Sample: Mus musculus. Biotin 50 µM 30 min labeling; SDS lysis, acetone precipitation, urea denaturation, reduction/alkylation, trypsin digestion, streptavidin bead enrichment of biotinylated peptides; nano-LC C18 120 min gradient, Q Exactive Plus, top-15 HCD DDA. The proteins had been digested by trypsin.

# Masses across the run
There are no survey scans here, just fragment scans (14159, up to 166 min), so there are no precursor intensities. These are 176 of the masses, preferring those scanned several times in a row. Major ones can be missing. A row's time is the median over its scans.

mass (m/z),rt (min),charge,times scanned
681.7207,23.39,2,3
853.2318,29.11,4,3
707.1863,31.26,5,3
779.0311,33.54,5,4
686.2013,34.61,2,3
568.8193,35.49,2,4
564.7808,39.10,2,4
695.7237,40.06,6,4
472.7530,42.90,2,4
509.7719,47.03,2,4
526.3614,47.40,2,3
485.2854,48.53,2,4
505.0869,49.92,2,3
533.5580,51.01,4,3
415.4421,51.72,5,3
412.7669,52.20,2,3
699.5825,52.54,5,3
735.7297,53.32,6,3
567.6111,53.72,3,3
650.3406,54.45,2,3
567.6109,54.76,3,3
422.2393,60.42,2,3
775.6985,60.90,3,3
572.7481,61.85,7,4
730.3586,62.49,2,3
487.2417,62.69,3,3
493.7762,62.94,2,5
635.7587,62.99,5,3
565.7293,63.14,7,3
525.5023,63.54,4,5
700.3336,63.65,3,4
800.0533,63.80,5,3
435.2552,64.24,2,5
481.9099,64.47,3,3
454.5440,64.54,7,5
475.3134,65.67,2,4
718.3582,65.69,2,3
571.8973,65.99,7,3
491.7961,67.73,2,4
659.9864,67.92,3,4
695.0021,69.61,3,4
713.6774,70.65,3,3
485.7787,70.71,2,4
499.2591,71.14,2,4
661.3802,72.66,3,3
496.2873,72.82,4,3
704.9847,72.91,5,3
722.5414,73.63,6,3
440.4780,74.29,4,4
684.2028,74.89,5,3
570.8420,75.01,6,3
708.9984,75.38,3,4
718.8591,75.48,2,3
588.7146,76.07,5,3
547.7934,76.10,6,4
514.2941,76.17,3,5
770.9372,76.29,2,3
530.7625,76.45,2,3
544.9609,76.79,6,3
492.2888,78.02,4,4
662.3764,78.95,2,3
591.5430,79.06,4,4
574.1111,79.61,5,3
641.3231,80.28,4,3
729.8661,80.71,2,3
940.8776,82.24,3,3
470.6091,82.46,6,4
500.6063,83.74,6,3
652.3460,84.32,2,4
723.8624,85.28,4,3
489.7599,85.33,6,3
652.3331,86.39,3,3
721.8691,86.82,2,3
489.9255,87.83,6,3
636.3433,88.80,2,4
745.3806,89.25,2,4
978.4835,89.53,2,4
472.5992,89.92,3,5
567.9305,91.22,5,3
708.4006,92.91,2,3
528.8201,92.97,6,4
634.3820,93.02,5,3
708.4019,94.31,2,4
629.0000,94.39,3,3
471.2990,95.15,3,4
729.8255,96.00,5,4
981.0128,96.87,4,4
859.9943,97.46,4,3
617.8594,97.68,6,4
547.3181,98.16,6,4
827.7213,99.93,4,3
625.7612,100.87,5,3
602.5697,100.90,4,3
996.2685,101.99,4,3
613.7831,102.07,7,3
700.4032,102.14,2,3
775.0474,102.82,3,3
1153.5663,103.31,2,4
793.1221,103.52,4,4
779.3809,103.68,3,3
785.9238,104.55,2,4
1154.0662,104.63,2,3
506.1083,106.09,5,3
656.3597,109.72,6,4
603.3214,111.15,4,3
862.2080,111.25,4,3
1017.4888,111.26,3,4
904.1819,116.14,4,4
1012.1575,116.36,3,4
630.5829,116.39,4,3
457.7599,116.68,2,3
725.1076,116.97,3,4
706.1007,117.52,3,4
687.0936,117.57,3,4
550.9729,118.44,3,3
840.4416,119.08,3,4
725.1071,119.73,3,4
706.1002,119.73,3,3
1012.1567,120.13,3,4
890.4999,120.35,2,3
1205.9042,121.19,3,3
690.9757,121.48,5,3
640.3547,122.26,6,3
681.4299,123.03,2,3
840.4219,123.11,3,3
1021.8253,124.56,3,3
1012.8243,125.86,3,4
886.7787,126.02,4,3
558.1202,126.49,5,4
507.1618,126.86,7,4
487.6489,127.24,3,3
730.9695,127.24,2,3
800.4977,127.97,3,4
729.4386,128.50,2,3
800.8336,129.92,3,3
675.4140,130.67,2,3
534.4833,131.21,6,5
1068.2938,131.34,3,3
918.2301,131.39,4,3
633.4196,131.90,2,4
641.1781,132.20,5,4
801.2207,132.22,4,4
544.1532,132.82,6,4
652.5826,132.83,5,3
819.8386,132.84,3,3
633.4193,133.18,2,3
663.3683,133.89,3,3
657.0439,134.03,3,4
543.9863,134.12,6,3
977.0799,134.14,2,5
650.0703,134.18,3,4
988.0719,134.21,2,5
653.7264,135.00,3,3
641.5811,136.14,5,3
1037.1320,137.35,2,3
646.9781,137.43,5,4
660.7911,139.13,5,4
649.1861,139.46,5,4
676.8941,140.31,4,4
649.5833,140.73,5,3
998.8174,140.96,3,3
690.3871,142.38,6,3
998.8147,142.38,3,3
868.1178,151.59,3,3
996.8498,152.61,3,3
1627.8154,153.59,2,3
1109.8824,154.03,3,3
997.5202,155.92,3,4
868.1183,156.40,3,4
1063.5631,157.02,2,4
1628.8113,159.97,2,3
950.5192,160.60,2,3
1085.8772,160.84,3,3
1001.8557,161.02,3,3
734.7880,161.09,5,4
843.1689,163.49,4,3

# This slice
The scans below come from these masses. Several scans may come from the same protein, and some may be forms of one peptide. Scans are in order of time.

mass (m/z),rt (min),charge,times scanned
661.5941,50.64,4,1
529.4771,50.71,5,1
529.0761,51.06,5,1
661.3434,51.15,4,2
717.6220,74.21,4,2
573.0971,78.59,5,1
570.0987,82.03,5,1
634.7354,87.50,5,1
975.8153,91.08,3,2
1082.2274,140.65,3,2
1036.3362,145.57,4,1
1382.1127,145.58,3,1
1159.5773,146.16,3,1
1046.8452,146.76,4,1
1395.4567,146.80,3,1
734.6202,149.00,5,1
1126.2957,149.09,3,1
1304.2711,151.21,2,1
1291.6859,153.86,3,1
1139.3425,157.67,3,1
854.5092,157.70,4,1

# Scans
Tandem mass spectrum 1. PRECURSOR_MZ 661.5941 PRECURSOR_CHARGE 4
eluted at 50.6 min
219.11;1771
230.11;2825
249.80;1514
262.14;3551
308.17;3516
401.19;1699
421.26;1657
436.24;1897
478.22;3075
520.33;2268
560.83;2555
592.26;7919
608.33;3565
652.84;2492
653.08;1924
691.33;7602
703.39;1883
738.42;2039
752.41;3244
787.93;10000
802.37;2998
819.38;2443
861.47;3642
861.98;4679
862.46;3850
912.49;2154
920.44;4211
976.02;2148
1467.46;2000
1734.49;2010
Best match: LGHLVHRKTC(cam)TTVAFTQVNSEDK picked at isotope +2 0.99
Identified fragments:
AF internal: 219.11
TQ internal: 230.11
y2: 262.14
b3: 308.17
y7-H2O²⁺: 401.19
b4: 421.26
y4: 478.22
b5: 520.33
y5: 592.26
b16³⁺: 608.33
y6: 691.33
b13²⁺: 752.41
b14²⁺: 787.93
y7: 819.38
b15²⁺: 861.47
b15²⁺ isotope: 861.98
y8: 920.44
b17²⁺: 976.02

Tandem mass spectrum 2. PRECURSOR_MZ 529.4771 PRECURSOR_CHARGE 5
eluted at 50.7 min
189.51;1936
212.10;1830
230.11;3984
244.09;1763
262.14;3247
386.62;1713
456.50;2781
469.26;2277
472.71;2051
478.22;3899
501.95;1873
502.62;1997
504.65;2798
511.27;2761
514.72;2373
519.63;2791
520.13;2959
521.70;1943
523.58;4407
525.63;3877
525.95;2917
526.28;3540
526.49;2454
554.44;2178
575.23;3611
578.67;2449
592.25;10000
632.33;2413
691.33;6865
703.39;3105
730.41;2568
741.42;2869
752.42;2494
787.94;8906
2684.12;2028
Best match: LGHLVHRKTC(cam)TTVAFTQVNSEDK picked at isotope +2 0.90
Identified fragments:
TQ-H2O internal: 212.10
TQ internal: 230.11
y2: 262.14
y4: 478.22
b13³⁺: 501.95
b14³⁺: 525.63
y5-NH3: 575.23
y5: 592.25
y6: 691.33
b13²⁺: 752.42
b14²⁺: 787.94

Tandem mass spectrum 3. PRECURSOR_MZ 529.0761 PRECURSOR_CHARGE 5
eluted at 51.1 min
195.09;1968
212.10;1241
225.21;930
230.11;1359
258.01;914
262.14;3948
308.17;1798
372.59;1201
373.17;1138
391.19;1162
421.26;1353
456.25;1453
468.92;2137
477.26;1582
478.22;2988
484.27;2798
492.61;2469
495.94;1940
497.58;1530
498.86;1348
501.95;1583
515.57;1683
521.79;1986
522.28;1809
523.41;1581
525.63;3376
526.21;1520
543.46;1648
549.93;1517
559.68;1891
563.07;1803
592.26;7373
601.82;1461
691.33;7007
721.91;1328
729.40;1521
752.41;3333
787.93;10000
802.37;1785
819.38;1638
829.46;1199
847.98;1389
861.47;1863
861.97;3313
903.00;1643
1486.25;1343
Best match: LGHLVHRKTC(cam)TTVAFTQVNSEDK 0.99
Identified fragments:
GH internal: 195.09
TQ-H2O internal: 212.10
TQ internal: 230.11
y2: 262.14
b3: 308.17
y3-H2O: 373.17
y3: 391.19
b4: 421.26
b12³⁺: 468.92
y4: 478.22
b13³⁺: 501.95
b14³⁺: 525.63
y5: 592.26
b10²⁺: 601.82
y6: 691.33
b13²⁺: 752.41
b14²⁺: 787.93
y7-NH3: 802.37
y7: 819.38
b15²⁺: 861.47
b15²⁺ isotope: 861.97
b16-H2O²⁺: 903.00

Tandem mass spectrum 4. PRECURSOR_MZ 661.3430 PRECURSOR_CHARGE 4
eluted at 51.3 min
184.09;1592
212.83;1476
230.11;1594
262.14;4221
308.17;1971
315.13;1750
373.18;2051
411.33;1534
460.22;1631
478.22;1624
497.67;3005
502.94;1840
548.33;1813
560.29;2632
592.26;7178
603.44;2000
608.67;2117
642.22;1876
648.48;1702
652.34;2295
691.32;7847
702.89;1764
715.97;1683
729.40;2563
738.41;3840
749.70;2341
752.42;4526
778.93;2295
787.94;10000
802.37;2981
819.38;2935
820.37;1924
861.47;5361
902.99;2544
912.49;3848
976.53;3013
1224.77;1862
Best match: LGHLVHRKTC(cam)TTVAFTQVNSEDK picked at isotope +1 0.95
Identified fragments:
TQ internal: 230.11
y2: 262.14
b3: 308.17
y3-H2O: 373.18
y4: 478.22
y5: 592.26
y6: 691.32
b12²⁺: 702.89
b13²⁺: 752.42
b14-H2O²⁺: 778.93
b14²⁺: 787.94
y7-NH3: 802.37
y7: 819.38
b15²⁺: 861.47
b16-H2O²⁺: 902.99

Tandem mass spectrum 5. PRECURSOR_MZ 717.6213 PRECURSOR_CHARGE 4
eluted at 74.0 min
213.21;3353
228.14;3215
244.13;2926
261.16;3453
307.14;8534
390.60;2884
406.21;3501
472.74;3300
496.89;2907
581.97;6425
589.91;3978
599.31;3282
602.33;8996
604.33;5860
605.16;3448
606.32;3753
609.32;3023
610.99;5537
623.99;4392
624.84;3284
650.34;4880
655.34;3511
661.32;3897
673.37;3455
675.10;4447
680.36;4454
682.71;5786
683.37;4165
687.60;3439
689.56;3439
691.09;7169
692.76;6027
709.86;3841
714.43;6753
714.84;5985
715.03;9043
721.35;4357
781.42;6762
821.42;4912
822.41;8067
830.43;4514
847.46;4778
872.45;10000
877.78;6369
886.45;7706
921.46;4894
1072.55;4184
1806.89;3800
Best match: ANIRNMSVIAHVDHGKSTLTDSLVC(cam)K picked at isotope +1 0.90
Identified fragments:
b4²⁺: 228.14
y2: 307.14
y3: 406.21
b16³⁺: 581.97
b11²⁺: 604.33
y5: 606.32
b17³⁺: 610.99
y6: 721.35
y15-H2O²⁺: 821.42
y7: 822.41
y15²⁺: 830.43
b16²⁺: 872.45
b8: 886.45

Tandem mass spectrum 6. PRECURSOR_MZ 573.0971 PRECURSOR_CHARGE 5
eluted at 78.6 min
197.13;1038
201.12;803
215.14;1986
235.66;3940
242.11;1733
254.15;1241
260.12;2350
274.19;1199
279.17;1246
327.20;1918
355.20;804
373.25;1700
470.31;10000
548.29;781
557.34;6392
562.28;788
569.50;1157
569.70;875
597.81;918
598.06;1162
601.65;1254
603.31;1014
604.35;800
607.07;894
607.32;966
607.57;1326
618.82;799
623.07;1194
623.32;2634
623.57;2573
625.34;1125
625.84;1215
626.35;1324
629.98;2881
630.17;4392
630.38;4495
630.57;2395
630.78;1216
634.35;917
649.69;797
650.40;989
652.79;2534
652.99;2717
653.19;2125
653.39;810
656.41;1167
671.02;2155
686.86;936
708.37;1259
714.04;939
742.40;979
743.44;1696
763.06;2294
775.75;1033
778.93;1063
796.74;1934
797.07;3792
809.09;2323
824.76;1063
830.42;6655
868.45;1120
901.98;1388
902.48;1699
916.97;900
Best match: TGTITTFEHAHNMRVM(ox)KFSVSPVVR 0.55; or TGTITTFEHAHNM(ox)RVMKFSVSPVVR 0.40
The peaks do not settle the modification site.
Identified fragments, taking the likeliest candidate:
PV internal: 197.13
TI internal: 215.14
y4²⁺: 235.66
b3-H2O: 242.11
b3: 260.12
y2: 274.19
y5²⁺: 279.17
b4-H2O: 355.20
y3: 373.25
y4: 470.31
y5: 557.34
prec-H2O⁵⁺: 569.50
prec-NH3⁵⁺: 569.70
y15³⁺: 601.65
y16³⁺: 625.34
y6: 656.41
y17³⁺: 671.02
y18³⁺: 714.04
y7: 743.44
y19³⁺: 763.06
y20³⁺: 796.74
y20³⁺ isotope: 797.07
y21³⁺: 830.42
y15²⁺: 901.98
y15²⁺ isotope: 902.48

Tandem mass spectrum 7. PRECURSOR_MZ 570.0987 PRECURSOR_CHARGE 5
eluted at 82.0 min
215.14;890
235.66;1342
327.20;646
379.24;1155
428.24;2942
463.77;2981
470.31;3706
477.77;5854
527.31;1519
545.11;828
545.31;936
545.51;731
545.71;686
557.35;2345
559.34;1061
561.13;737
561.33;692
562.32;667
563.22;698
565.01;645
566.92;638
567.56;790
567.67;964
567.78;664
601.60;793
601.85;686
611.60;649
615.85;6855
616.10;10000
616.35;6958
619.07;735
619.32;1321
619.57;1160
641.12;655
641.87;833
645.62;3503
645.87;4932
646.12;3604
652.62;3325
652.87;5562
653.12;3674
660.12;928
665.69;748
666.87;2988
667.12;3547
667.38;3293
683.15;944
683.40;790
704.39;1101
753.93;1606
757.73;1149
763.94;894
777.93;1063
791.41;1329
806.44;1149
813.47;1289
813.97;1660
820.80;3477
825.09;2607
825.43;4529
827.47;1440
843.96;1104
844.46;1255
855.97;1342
Best match: TGTITTFEHAHNMRVMKFSVSPVVR picked at isotope +1 0.45; or another sequence or form 0.55
Identified fragments:
y4²⁺: 235.66
y4: 470.31
y5: 557.35
y11-H2O²⁺: 615.85
y11-NH3²⁺: 616.35
y17³⁺: 665.69
y19³⁺: 757.73
y20³⁺: 791.41
y21³⁺: 825.09
y21³⁺ isotope: 825.43

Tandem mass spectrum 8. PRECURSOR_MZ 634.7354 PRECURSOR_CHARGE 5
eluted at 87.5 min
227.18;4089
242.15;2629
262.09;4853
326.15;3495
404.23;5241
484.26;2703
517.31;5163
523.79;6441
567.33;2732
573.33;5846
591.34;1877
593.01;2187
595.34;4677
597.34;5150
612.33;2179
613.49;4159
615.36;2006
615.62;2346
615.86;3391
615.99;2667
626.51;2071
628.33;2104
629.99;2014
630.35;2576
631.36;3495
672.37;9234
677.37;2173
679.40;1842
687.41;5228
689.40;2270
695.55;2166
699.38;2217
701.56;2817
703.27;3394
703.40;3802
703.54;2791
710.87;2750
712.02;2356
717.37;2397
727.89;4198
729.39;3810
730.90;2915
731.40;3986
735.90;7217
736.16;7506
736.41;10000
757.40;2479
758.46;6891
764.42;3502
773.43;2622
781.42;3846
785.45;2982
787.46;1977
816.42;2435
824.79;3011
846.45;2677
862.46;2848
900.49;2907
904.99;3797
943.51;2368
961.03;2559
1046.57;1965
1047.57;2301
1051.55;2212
Best match: NM(ox)SVIAHVDHGKSTLTDSLVC(cam)KAGIIASAR picked at isotope +2 0.90
Identified fragments:
AGI internal: 242.15
b2: 262.09
y4: 404.23
y5: 517.31
y10²⁺: 523.79
y11²⁺: 573.33
y7: 687.41
y14²⁺: 730.90
y14²⁺ isotope: 731.40
y8: 758.46
y15²⁺: 781.42
y10: 1046.57
y10 isotope: 1047.57

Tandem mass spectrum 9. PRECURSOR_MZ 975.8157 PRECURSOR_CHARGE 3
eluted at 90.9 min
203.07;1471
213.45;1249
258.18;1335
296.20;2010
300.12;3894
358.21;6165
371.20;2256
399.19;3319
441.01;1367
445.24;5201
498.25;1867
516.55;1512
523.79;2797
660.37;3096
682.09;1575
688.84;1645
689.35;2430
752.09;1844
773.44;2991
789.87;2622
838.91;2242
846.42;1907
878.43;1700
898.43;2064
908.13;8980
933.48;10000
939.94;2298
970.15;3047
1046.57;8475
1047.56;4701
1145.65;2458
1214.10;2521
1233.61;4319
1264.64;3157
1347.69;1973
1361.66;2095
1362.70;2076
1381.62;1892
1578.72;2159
Best match: SDPVVSYRETVSEESNVLC(cam)LSKSPNK picked at isotope +1 0.99
Identified fragments:
b2: 203.07
PVV internal: 296.20
b3: 300.12
y3: 358.21
a4: 371.20
b4: 399.19
y4: 445.24
b5: 498.25
y9²⁺: 523.79
y6: 660.37
y7: 773.44
b14²⁺: 789.87
y15²⁺: 846.42
y24³⁺: 908.13
y8: 933.48
b17²⁺: 939.94
y9: 1046.57
y10: 1145.65
y21²⁺: 1214.10
b11: 1233.61
y24²⁺: 1361.66
b14: 1578.72

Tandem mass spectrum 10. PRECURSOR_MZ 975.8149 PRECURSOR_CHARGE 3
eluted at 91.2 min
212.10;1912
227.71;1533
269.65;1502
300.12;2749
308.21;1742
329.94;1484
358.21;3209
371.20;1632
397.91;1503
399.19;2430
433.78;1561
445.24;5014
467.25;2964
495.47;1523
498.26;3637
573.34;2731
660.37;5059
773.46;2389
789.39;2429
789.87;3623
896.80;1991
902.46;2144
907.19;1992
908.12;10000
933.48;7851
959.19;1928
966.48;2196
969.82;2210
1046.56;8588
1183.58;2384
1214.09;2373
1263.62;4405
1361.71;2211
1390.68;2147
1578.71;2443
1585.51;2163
Best match: SDPVVSYRETVSEESNVLC(cam)LSKSPNK picked at isotope +1 0.90
Identified fragments:
PN internal: 212.10
b3: 300.12
y3: 358.21
a4: 371.20
b4: 399.19
y4: 445.24
y8²⁺: 467.25
b5: 498.26
y5: 573.34
y6: 660.37
y7: 773.46
b14²⁺: 789.87
y8: 933.48
prec-NH3³⁺: 969.82
y9: 1046.56
y21²⁺: 1214.09
y22²⁺: 1263.62
y24²⁺: 1361.71
b14: 1578.71

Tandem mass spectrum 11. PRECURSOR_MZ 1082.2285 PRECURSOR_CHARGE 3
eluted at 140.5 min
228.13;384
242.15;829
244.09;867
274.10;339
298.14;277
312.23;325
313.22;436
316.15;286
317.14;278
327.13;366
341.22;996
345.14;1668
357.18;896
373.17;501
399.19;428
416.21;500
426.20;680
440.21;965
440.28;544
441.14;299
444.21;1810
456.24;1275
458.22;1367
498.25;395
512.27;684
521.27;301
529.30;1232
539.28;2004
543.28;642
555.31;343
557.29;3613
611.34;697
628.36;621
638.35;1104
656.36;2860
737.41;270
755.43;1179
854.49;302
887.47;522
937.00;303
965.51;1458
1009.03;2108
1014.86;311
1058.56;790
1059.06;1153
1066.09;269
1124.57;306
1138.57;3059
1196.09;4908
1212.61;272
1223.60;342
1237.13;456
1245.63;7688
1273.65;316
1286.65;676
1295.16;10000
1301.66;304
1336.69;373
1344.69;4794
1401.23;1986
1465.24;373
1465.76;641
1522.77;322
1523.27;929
Best match: VTDGALVVVDC(cam)VSGVC(cam)VQTETVLRQAIAER 0.90
Identified fragments:
VQ internal: 228.13
GAL internal: 242.15
DGA internal: 244.09
TDG internal: 274.10
b3-H2O: 298.14
LVV internal: 312.23
b3: 316.15
GALV internal: 341.22
TDGA internal: 345.14
DGAL internal: 357.18
b4: 373.17
a5: 416.21
b5-H2O: 426.20
b5: 444.21
VQTE internal: 458.22
a6: 529.30
b6-H2O: 539.28
b6: 557.29
a7: 628.36
b7-H2O: 638.35
b7: 656.36
b8-H2O: 737.41
b8: 755.43
b9: 854.49
y15²⁺: 887.47
y16²⁺: 937.00
y17²⁺: 965.51
y18²⁺: 1009.03
y19²⁺: 1058.56
y19²⁺ isotope: 1059.06
y20²⁺: 1138.57
y21²⁺: 1196.09
y22-NH3²⁺: 1237.13
y22²⁺: 1245.63
y23-NH3²⁺: 1286.65
y23²⁺: 1295.16
y24²⁺: 1344.69
y25²⁺: 1401.23
y27²⁺: 1465.24
y28²⁺: 1522.77
y28²⁺ isotope: 1523.27

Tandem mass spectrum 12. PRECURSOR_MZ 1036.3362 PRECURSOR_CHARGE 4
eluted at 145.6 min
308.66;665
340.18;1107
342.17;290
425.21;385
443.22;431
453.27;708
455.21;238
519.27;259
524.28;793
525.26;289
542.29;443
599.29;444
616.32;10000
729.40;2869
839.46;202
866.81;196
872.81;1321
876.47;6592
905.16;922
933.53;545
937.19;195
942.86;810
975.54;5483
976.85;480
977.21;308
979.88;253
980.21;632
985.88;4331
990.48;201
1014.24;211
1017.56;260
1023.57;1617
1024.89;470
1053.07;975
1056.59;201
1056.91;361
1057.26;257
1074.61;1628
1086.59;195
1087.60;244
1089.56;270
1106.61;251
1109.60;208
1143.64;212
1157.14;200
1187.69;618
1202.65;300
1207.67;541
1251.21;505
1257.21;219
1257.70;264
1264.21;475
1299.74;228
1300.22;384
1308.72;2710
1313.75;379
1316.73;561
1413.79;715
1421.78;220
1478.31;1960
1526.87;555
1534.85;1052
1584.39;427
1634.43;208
Best match: AGVNTVTTLVENKKAQLVVIAHDVDPIELVVFLPALC(cam)R 0.90
Identified fragments:
y5²⁺: 308.66
PIE internal: 340.18
b5-H2O: 425.21
b5: 443.22
PIEL internal: 453.27
DPIE internal: 455.21
y4: 519.27
b6-H2O: 524.28
b6-NH3: 525.26
b6: 542.29
y5-NH3: 599.29
y5: 616.32
y6: 729.40
b9-H2O: 839.46
b25³⁺: 872.81
y7: 876.47
b26³⁺: 905.16
b27³⁺: 942.86
y8: 975.54
b28³⁺: 985.88
b29³⁺: 1023.57
b30³⁺: 1056.59
y9: 1074.61
y10: 1187.69
b24²⁺: 1251.21
b25-NH3²⁺: 1300.22
b25²⁺: 1308.72
y11: 1316.73
b27²⁺: 1413.79
b28²⁺: 1478.31
b15: 1526.87
b29²⁺: 1534.85
b30²⁺: 1584.39
y29-H2O²⁺: 1634.43

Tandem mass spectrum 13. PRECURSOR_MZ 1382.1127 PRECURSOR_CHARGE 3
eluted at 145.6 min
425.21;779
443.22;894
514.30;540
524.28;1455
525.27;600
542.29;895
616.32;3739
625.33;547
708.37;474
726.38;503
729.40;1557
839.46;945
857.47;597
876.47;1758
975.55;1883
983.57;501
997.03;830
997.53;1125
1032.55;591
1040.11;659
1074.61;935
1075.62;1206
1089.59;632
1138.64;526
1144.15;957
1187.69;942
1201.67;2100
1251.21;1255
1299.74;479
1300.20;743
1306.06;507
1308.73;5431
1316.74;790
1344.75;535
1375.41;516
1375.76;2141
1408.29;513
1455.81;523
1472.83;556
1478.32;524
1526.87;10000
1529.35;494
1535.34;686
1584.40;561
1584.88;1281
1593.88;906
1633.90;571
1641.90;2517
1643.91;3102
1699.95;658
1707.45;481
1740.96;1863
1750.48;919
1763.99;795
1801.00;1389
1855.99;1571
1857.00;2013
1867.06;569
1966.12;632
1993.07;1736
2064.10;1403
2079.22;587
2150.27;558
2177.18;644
Best match: AGVNTVTTLVENKKAQLVVIAHDVDPIELVVFLPALC(cam)R picked at isotope +2 0.99
Identified fragments:
b5-H2O: 425.21
b5: 443.22
a6: 514.30
b6-H2O: 524.28
b6-NH3: 525.27
b6: 542.29
y5: 616.32
b7-H2O: 625.33
b8-H2O: 726.38
y6: 729.40
b9-H2O: 839.46
b9: 857.47
y7: 876.47
y8: 975.55
b19²⁺: 983.57
y17²⁺: 997.03
y17²⁺ isotope: 997.53
y18²⁺: 1032.55
b20²⁺: 1040.11
y9: 1074.61
b21²⁺: 1075.62
y20²⁺: 1138.64
b22²⁺: 1144.15
y10: 1187.69
b23²⁺: 1201.67
b24²⁺: 1251.21
y23-H2O²⁺: 1299.74
b25-NH3²⁺: 1300.20
b25²⁺: 1308.73
y11: 1316.74
prec-H2O³⁺: 1375.41
prec-NH3³⁺: 1375.76
y25²⁺: 1408.29
b14: 1455.81
b28²⁺: 1478.32
b15: 1526.87
y27²⁺: 1529.35
b30²⁺: 1584.40
y28-H2O²⁺: 1584.88
y28²⁺: 1593.88
b31²⁺: 1633.90
y14: 1641.90
y30²⁺: 1699.95
b32²⁺: 1707.45
y15: 1740.96
y31²⁺: 1750.48
b33²⁺: 1763.99
y32²⁺: 1801.00
y16: 1855.99
y16 isotope: 1857.00
b18: 1867.06
b19: 1966.12
y17: 1993.07
y18: 2064.10
b20: 2079.22
b21: 2150.27
y19: 2177.18

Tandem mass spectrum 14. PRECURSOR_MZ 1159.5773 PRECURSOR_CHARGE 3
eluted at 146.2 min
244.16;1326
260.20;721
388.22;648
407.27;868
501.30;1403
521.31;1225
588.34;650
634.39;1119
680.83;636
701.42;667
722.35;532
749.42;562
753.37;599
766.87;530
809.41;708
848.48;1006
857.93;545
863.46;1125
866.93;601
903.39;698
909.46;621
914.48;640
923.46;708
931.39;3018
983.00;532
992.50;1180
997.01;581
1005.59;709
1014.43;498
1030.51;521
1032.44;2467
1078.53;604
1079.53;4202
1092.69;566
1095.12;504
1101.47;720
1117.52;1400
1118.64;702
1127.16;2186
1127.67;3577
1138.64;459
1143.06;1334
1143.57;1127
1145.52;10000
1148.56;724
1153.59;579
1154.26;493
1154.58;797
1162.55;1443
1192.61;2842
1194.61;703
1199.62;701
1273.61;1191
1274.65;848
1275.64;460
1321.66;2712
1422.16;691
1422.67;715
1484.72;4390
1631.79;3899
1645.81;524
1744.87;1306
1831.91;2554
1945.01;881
Best match: DEQERC(cam)ITIKSTAISLFYELSENDLNFIK 0.99
Identified fragments:
y2: 260.20
KSTA internal: 388.22
y3: 407.27
y4: 521.31
y5: 634.39
b11²⁺: 680.83
b12-H2O²⁺: 722.35
y6: 749.42
b13²⁺: 766.87
b15-H2O²⁺: 857.93
y7: 863.46
b15²⁺: 866.93
b16-H2O²⁺: 914.48
b16²⁺: 923.46
b7: 931.39
y8: 992.50
b17²⁺: 997.01
b8-H2O: 1014.43
b8: 1032.44
b18²⁺: 1078.53
y9: 1079.53
a9: 1117.52
b19²⁺: 1143.06
b9: 1145.52
prec-H2O³⁺: 1153.59
y10: 1192.61
b20²⁺: 1199.62
b10: 1273.61
y11: 1321.66
b24²⁺: 1422.16
y12: 1484.72
y13: 1631.79
b14: 1645.81
y14: 1744.87
y15: 1831.91
y16: 1945.01

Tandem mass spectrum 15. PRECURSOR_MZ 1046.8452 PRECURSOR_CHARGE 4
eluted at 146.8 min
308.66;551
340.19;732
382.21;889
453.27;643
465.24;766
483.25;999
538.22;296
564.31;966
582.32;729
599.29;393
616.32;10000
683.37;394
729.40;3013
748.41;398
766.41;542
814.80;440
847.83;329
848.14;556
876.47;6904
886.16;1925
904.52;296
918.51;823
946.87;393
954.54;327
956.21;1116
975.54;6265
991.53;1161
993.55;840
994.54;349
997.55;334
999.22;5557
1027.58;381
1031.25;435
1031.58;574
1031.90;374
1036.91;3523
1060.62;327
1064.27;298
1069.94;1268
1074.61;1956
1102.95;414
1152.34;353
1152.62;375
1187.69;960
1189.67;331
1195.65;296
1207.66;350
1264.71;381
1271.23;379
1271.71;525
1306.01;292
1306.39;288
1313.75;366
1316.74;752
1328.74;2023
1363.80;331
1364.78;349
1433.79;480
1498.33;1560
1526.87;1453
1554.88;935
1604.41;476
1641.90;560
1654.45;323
Best match: AGVNTVTTLVENK(ac)KAQLVVIAHDVDPIELVVFLPALC(cam)R 0.30; or AGVNTVTTLVENKK(ac)AQLVVIAHDVDPIELVVFLPALC(cam)R 0.25; or another sequence or form 0.45
The peaks do not settle the modification site.
Identified fragments, taking the likeliest candidate:
y5²⁺: 308.66
PIE internal: 340.19
PIEL internal: 453.27
y5-NH3: 599.29
y5: 616.32
y6: 729.40
y7: 876.47
y8: 975.54
y9: 1074.61
y10: 1187.69
y11: 1316.74
y13: 1526.87
y14: 1641.90

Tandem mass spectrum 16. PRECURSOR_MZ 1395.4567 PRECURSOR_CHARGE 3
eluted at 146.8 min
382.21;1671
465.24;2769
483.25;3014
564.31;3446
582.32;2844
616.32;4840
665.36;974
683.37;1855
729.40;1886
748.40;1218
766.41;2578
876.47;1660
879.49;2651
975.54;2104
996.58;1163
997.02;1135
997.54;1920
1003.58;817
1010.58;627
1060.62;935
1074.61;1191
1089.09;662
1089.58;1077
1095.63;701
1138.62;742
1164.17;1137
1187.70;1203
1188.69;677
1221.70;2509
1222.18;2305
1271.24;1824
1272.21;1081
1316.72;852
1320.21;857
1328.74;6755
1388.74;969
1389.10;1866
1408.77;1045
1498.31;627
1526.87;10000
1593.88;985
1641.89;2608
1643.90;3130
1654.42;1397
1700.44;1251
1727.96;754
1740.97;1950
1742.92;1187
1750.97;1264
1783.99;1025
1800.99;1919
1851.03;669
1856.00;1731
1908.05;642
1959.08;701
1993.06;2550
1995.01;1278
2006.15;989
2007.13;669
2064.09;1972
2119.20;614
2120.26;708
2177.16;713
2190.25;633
Against scan 12, this peptide measures about 42.03 Da heavier. Recurring here: scan 12's y5, y6, y7, y8, y9, y10 and y11. Moved by the same mass, divided by the ion's charge: that scan's b24²⁺ to 1272.21.
Best match: (ac)-AGVNTVTTLVENKKAQLVVIAHDVDPIELVVFLPALC(cam)R 0.70; or AGVNTVTTLVENK(ac)KAQLVVIAHDVDPIELVVFLPALC(cam)R 0.10; or AGVNTVTTLVENKK(ac)AQLVVIAHDVDPIELVVFLPALC(cam)R 0.05
The peaks do not settle the modification site.
Identified fragments, taking the likeliest candidate:
y5: 616.32
y6: 729.40
y7: 876.47
y8: 975.54
y17²⁺: 997.02
y9: 1074.61
y19²⁺: 1089.09
y20²⁺: 1138.62
y10: 1187.70
b24²⁺: 1272.21
y11: 1316.72
y13: 1526.87
y28²⁺: 1593.88
y14: 1641.89
y15: 1740.97
y32²⁺: 1800.99
y16: 1856.00
y17: 1993.06
y18: 2064.09
y19: 2177.16

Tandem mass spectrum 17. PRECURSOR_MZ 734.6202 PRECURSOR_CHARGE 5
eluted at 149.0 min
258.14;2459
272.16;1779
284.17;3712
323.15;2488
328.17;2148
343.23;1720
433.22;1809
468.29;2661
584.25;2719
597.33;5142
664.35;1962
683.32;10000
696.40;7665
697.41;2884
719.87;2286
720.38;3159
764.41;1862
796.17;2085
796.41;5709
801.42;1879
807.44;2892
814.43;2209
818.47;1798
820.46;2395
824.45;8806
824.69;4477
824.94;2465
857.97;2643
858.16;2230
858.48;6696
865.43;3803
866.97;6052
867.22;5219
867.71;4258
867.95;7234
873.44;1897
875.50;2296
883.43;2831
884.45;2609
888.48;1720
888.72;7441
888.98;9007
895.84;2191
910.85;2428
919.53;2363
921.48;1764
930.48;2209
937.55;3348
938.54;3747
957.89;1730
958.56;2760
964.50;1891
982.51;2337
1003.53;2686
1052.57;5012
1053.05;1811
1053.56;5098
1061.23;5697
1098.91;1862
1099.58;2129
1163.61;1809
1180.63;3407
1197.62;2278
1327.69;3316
Best match: GHQGFGVLSVILANHAIKLLASLFQDLQVEALHK picked at isotope +2 0.99
Identified fragments:
LAS internal: 272.16
y2: 284.17
b3: 323.15
b9-H2O²⁺: 433.22
y4: 468.29
b6: 584.25
y5: 597.33
y11²⁺: 664.35
b7: 683.32
y6: 696.40
y13²⁺: 764.41
b8: 796.41
b16²⁺: 801.42
y7-NH3: 807.44
y22³⁺: 820.46
y7: 824.45
b17²⁺: 857.97
y23³⁺: 858.16
b9-H2O: 865.43
b9: 883.43
y24³⁺: 895.84
b26³⁺: 910.85
y8-H2O: 919.53
y8: 937.55
y26³⁺: 957.89
b10-H2O: 964.50
b10: 982.51
y9: 1052.57
y10-NH3: 1163.61
y10: 1180.63
y11: 1327.69

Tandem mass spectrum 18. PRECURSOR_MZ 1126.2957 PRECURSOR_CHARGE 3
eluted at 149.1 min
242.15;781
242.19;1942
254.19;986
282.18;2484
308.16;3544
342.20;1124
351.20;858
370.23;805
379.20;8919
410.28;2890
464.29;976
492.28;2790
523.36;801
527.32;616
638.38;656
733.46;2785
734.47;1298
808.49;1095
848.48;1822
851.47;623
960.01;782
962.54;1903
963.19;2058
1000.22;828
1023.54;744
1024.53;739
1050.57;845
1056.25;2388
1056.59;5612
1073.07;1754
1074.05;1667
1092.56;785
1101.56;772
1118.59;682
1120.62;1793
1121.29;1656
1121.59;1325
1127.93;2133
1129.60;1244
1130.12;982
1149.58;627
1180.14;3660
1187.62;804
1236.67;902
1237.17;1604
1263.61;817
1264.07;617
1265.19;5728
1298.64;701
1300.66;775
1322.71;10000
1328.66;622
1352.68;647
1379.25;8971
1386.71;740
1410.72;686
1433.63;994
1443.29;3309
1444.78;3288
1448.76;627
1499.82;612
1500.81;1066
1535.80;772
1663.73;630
Best match: (pyro)-QVPALKIDGITIVQSLAIMEYLEETRPIPR 0.90
Identified fragments:
LK internal: 242.19
PAL internal: 282.18
b3: 308.16
a4: 351.20
y6²⁺: 370.23
b4: 379.20
PALK internal: 410.28
a5: 464.29
b5: 492.28
PALKI internal: 523.36
PALKID internal: 638.38
b7: 733.46
b8: 848.48
y7-NH3: 851.47
y17²⁺: 1023.54
y28³⁺: 1056.25
y28³⁺ isotope: 1056.59
y18²⁺: 1073.07
prec-NH3³⁺: 1120.62
y19²⁺: 1129.60
y20²⁺: 1180.14
y21²⁺: 1236.67
y21²⁺ isotope: 1237.17
y22²⁺: 1265.19
y23²⁺: 1322.71
y24²⁺: 1379.25
y25²⁺: 1443.29
y26²⁺: 1499.82

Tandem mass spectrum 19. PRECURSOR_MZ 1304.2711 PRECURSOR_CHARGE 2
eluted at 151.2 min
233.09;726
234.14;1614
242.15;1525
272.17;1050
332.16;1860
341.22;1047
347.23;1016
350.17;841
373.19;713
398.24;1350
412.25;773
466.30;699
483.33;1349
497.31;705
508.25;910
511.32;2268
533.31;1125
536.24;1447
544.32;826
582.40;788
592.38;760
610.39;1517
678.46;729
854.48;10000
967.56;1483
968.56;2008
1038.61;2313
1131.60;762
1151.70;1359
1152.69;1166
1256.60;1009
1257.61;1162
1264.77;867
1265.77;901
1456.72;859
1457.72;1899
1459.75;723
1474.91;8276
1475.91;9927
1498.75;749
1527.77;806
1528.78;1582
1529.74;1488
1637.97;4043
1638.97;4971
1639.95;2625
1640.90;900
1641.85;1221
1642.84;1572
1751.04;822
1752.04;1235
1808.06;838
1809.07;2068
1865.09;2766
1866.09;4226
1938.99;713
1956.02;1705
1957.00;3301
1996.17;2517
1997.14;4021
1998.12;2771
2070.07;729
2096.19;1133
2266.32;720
Best match: GALVGLVMGGLYPILLAIPVNGGLAAR picked at isotope +2 0.99
Identified fragments:
b3: 242.15
b4: 341.22
b5: 398.24
a6: 483.33
b6: 511.32
y6: 544.32
a7: 582.40
b7-H2O: 592.38
b7: 610.39
y9: 854.48
y10: 967.56
b11: 968.56
y11: 1038.61
b12: 1131.60
y12: 1151.70
y13: 1264.77
y13 isotope: 1265.77
y15: 1474.91
y15 isotope: 1475.91
y16: 1637.97
b17: 1638.97
y17: 1751.04
b18: 1752.04
y18: 1808.06
y18 isotope: 1809.07
y19: 1865.09
y19 isotope: 1866.09
y20: 1996.17

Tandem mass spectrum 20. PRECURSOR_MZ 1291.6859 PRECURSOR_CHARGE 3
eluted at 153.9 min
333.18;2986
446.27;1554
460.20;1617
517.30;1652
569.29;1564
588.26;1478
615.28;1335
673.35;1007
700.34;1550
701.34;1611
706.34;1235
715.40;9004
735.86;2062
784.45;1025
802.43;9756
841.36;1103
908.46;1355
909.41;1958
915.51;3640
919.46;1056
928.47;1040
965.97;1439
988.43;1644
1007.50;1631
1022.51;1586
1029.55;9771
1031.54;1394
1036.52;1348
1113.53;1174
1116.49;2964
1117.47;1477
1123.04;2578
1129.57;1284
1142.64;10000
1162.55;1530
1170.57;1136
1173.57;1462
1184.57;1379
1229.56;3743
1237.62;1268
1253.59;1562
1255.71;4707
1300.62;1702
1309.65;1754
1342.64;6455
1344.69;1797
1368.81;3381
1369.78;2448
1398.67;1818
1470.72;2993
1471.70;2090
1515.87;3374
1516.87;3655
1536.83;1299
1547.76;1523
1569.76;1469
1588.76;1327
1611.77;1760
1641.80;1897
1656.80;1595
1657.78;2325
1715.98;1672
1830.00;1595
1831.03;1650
Best match: AGGEHFQNFQLLGAWC(cam)LLNSLFLILNLSPTALADK picked at isotope +1 0.55; or AGGEHFQNFQLLGAWC(cam)LLN(deam)SLFLILNLSPTALADK 0.45
The 1 Da shift has two readings: isotope or deamidation.
Identified fragments, taking the likeliest candidate:
y3: 333.18
y4: 446.27
WC(cam)L internal: 460.20
y5: 517.30
PTALAD internal: 569.29
b11²⁺: 615.28
b13²⁺: 700.34
y7: 715.40
b14²⁺: 735.86
y8: 802.43
b8: 841.36
y9: 915.51
b9: 988.43
y10: 1029.55
b20-H2O²⁺: 1113.53
b10: 1116.49
y11: 1142.64
b21-NH3²⁺: 1170.57
b11: 1229.56
y12: 1255.71
b23-NH3²⁺: 1300.62
b12: 1342.64
y13: 1368.81
y25-H2O²⁺: 1369.78
b14: 1470.72
y14: 1515.87
y14 isotope: 1516.87
b15: 1656.80
y16: 1715.98

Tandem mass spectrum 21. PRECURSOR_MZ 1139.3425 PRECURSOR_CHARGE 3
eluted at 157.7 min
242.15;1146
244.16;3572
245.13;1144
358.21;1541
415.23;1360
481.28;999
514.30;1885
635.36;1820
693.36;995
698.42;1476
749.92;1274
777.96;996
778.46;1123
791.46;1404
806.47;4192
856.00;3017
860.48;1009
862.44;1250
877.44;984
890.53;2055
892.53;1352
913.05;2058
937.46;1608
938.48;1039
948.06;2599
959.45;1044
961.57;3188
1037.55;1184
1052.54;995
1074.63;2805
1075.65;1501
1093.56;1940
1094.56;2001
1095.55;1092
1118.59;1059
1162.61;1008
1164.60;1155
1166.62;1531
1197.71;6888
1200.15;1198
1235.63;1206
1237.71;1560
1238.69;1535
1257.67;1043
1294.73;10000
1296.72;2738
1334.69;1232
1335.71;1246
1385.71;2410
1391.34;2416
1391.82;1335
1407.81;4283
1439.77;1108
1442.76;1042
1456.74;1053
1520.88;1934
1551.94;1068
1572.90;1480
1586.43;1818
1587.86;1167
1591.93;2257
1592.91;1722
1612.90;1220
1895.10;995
Best match: LTVSDWLRLLPFLGVLALLGYLAVRPFFPK picked at isotope +1 0.99
Identified fragments:
y2: 244.16
PF internal: 245.13
LPF internal: 358.21
PFLG internal: 415.23
y8²⁺: 481.28
PFLGV internal: 514.30
y5: 635.36
b13²⁺: 777.96
b13²⁺ isotope: 778.46
y6: 791.46
b14²⁺: 806.47
b15²⁺: 856.00
y7: 890.53
b17²⁺: 948.06
y8: 961.57
y9: 1074.63
b10: 1197.71
y10: 1237.71
b11: 1294.73
y12: 1407.81
y13: 1520.88
b28²⁺: 1586.43
y14: 1591.93
b17: 1895.10

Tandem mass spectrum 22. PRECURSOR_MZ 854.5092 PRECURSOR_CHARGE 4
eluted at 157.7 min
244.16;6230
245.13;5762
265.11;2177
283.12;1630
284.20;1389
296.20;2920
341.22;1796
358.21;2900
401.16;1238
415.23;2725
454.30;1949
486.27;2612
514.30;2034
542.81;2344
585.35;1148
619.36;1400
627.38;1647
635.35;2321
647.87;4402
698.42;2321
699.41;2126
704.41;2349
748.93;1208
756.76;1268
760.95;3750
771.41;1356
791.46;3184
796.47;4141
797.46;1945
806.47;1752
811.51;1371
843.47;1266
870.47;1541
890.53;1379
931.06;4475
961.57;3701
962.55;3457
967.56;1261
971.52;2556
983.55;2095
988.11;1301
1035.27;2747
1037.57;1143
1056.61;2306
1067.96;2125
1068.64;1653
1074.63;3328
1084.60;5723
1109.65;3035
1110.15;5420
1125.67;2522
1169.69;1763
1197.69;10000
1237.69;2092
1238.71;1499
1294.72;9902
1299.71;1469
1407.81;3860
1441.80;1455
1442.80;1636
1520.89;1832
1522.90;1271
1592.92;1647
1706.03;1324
Best match: LTVSDWLRLLPFLGVLALLGYLAVRPFFPK 0.99
Identified fragments:
y2: 244.16
PF internal: 245.13
VLA internal: 284.20
b3-H2O: 296.20
GVLA internal: 341.22
LPF internal: 358.21
PFLG internal: 415.23
b8²⁺: 486.27
PFLGV internal: 514.30
b9²⁺: 542.81
y10²⁺: 619.36
PFLGVL internal: 627.38
y5: 635.35
b11²⁺: 647.87
y12²⁺: 704.41
y13²⁺: 760.95
y6: 791.46
y14²⁺: 796.47
b14-H2O²⁺: 797.46
b14²⁺: 806.47
y7: 890.53
y17²⁺: 931.06
y8: 961.57
b8: 971.52
a9: 1056.61
y9: 1074.63
b9: 1084.60
y20²⁺: 1109.65
y20²⁺ isotope: 1110.15
a10: 1169.69
b10: 1197.69
y10: 1237.69
y11: 1294.72
y12: 1407.81
b12: 1441.80
b12 isotope: 1442.80
y13: 1520.89

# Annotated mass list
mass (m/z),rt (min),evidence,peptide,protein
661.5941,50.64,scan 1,LGHLVHRKTC(cam)TTVAFTQVNSEDK picked at isotope +2,Rpl7a
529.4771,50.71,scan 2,LGHLVHRKTC(cam)TTVAFTQVNSEDK picked at isotope +2,Rpl7a
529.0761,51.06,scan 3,LGHLVHRKTC(cam)TTVAFTQVNSEDK,Rpl7a
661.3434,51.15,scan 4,LGHLVHRKTC(cam)TTVAFTQVNSEDK picked at isotope +1,Rpl7a
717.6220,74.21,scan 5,ANIRNMSVIAHVDHGKSTLTDSLVC(cam)K picked at isotope +1,Eef2
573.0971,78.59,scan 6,TGTITTFEHAHNMRVM(ox)KFSVSPVVR (site uncertain),Eef2
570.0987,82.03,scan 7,TGTITTFEHAHNMRVMKFSVSPVVR picked at isotope +1 (only a guess),"Eef2, if the peptide is right"
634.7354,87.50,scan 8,NM(ox)SVIAHVDHGKSTLTDSLVC(cam)KAGIIASAR picked at isotope +2,Eef2
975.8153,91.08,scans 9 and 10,SDPVVSYRETVSEESNVLC(cam)LSKSPNK picked at isotope +1,Eef2
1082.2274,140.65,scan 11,VTDGALVVVDC(cam)VSGVC(cam)VQTETVLRQAIAER,Eef2
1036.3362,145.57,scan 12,AGVNTVTTLVENKKAQLVVIAHDVDPIELVVFLPALC(cam)R,Rpl7a
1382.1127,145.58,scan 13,AGVNTVTTLVENKKAQLVVIAHDVDPIELVVFLPALC(cam)R picked at isotope +2,Rpl7a
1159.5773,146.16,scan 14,DEQERC(cam)ITIKSTAISLFYELSENDLNFIK,Eef2
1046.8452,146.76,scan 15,AGVNTVTTLVENK(ac)KAQLVVIAHDVDPIELVVFLPALC(cam)R (only a guess),"Rpl7a, if the peptide is right"
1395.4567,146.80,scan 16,(ac)-AGVNTVTTLVENKKAQLVVIAHDVDPIELVVFLPALC(cam)R (site uncertain),Rpl7a
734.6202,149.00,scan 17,GHQGFGVLSVILANHAIKLLASLFQDLQVEALHK picked at isotope +2,Ubr4
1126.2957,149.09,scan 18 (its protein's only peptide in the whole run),(pyro)-QVPALKIDGITIVQSLAIMEYLEETRPIPR,Gstz1 (rests on one peptide)
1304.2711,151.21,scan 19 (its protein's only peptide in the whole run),GALVGLVMGGLYPILLAIPVNGGLAAR picked at isotope +2,Tmem126a (rests on one peptide)
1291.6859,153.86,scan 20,AGGEHFQNFQLLGAWC(cam)LLNSLFLILNLSPTALADK picked at isotope +1 (uncertain),Ubr4
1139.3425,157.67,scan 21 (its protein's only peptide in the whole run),LTVSDWLRLLPFLGVLALLGYLAVRPFFPK picked at isotope +1,Cisd2 (rests on one peptide)
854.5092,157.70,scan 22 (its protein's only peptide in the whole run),LTVSDWLRLLPFLGVLALLGYLAVRPFFPK,Cisd2 (rests on one peptide)

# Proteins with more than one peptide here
- Scans 1, 2, 3, 4, 12, 13 and 16: 2 peptides of Large ribosomal subunit protein eL8 (Rpl7a, P12970). These scans cover residues 138-175 and 190-212 of its 266 residues. Scan 15 may belong here too.
- Scans 5, 6, 8, 9, 10, 11 and 14: 6 peptides of Elongation factor 2 (Eef2, P58252). These scans cover residues 17-50, 62-90, 121-150, 482-506 and 573-598 of its 858 residues. Scan 7 may belong here too.
- Scans 17 and 20: 2 peptides of E3 ubiquitin-protein ligase UBR4 (Ubr4, A2AN08). These scans cover residues 398-432 and 465-498 of its 5180 residues.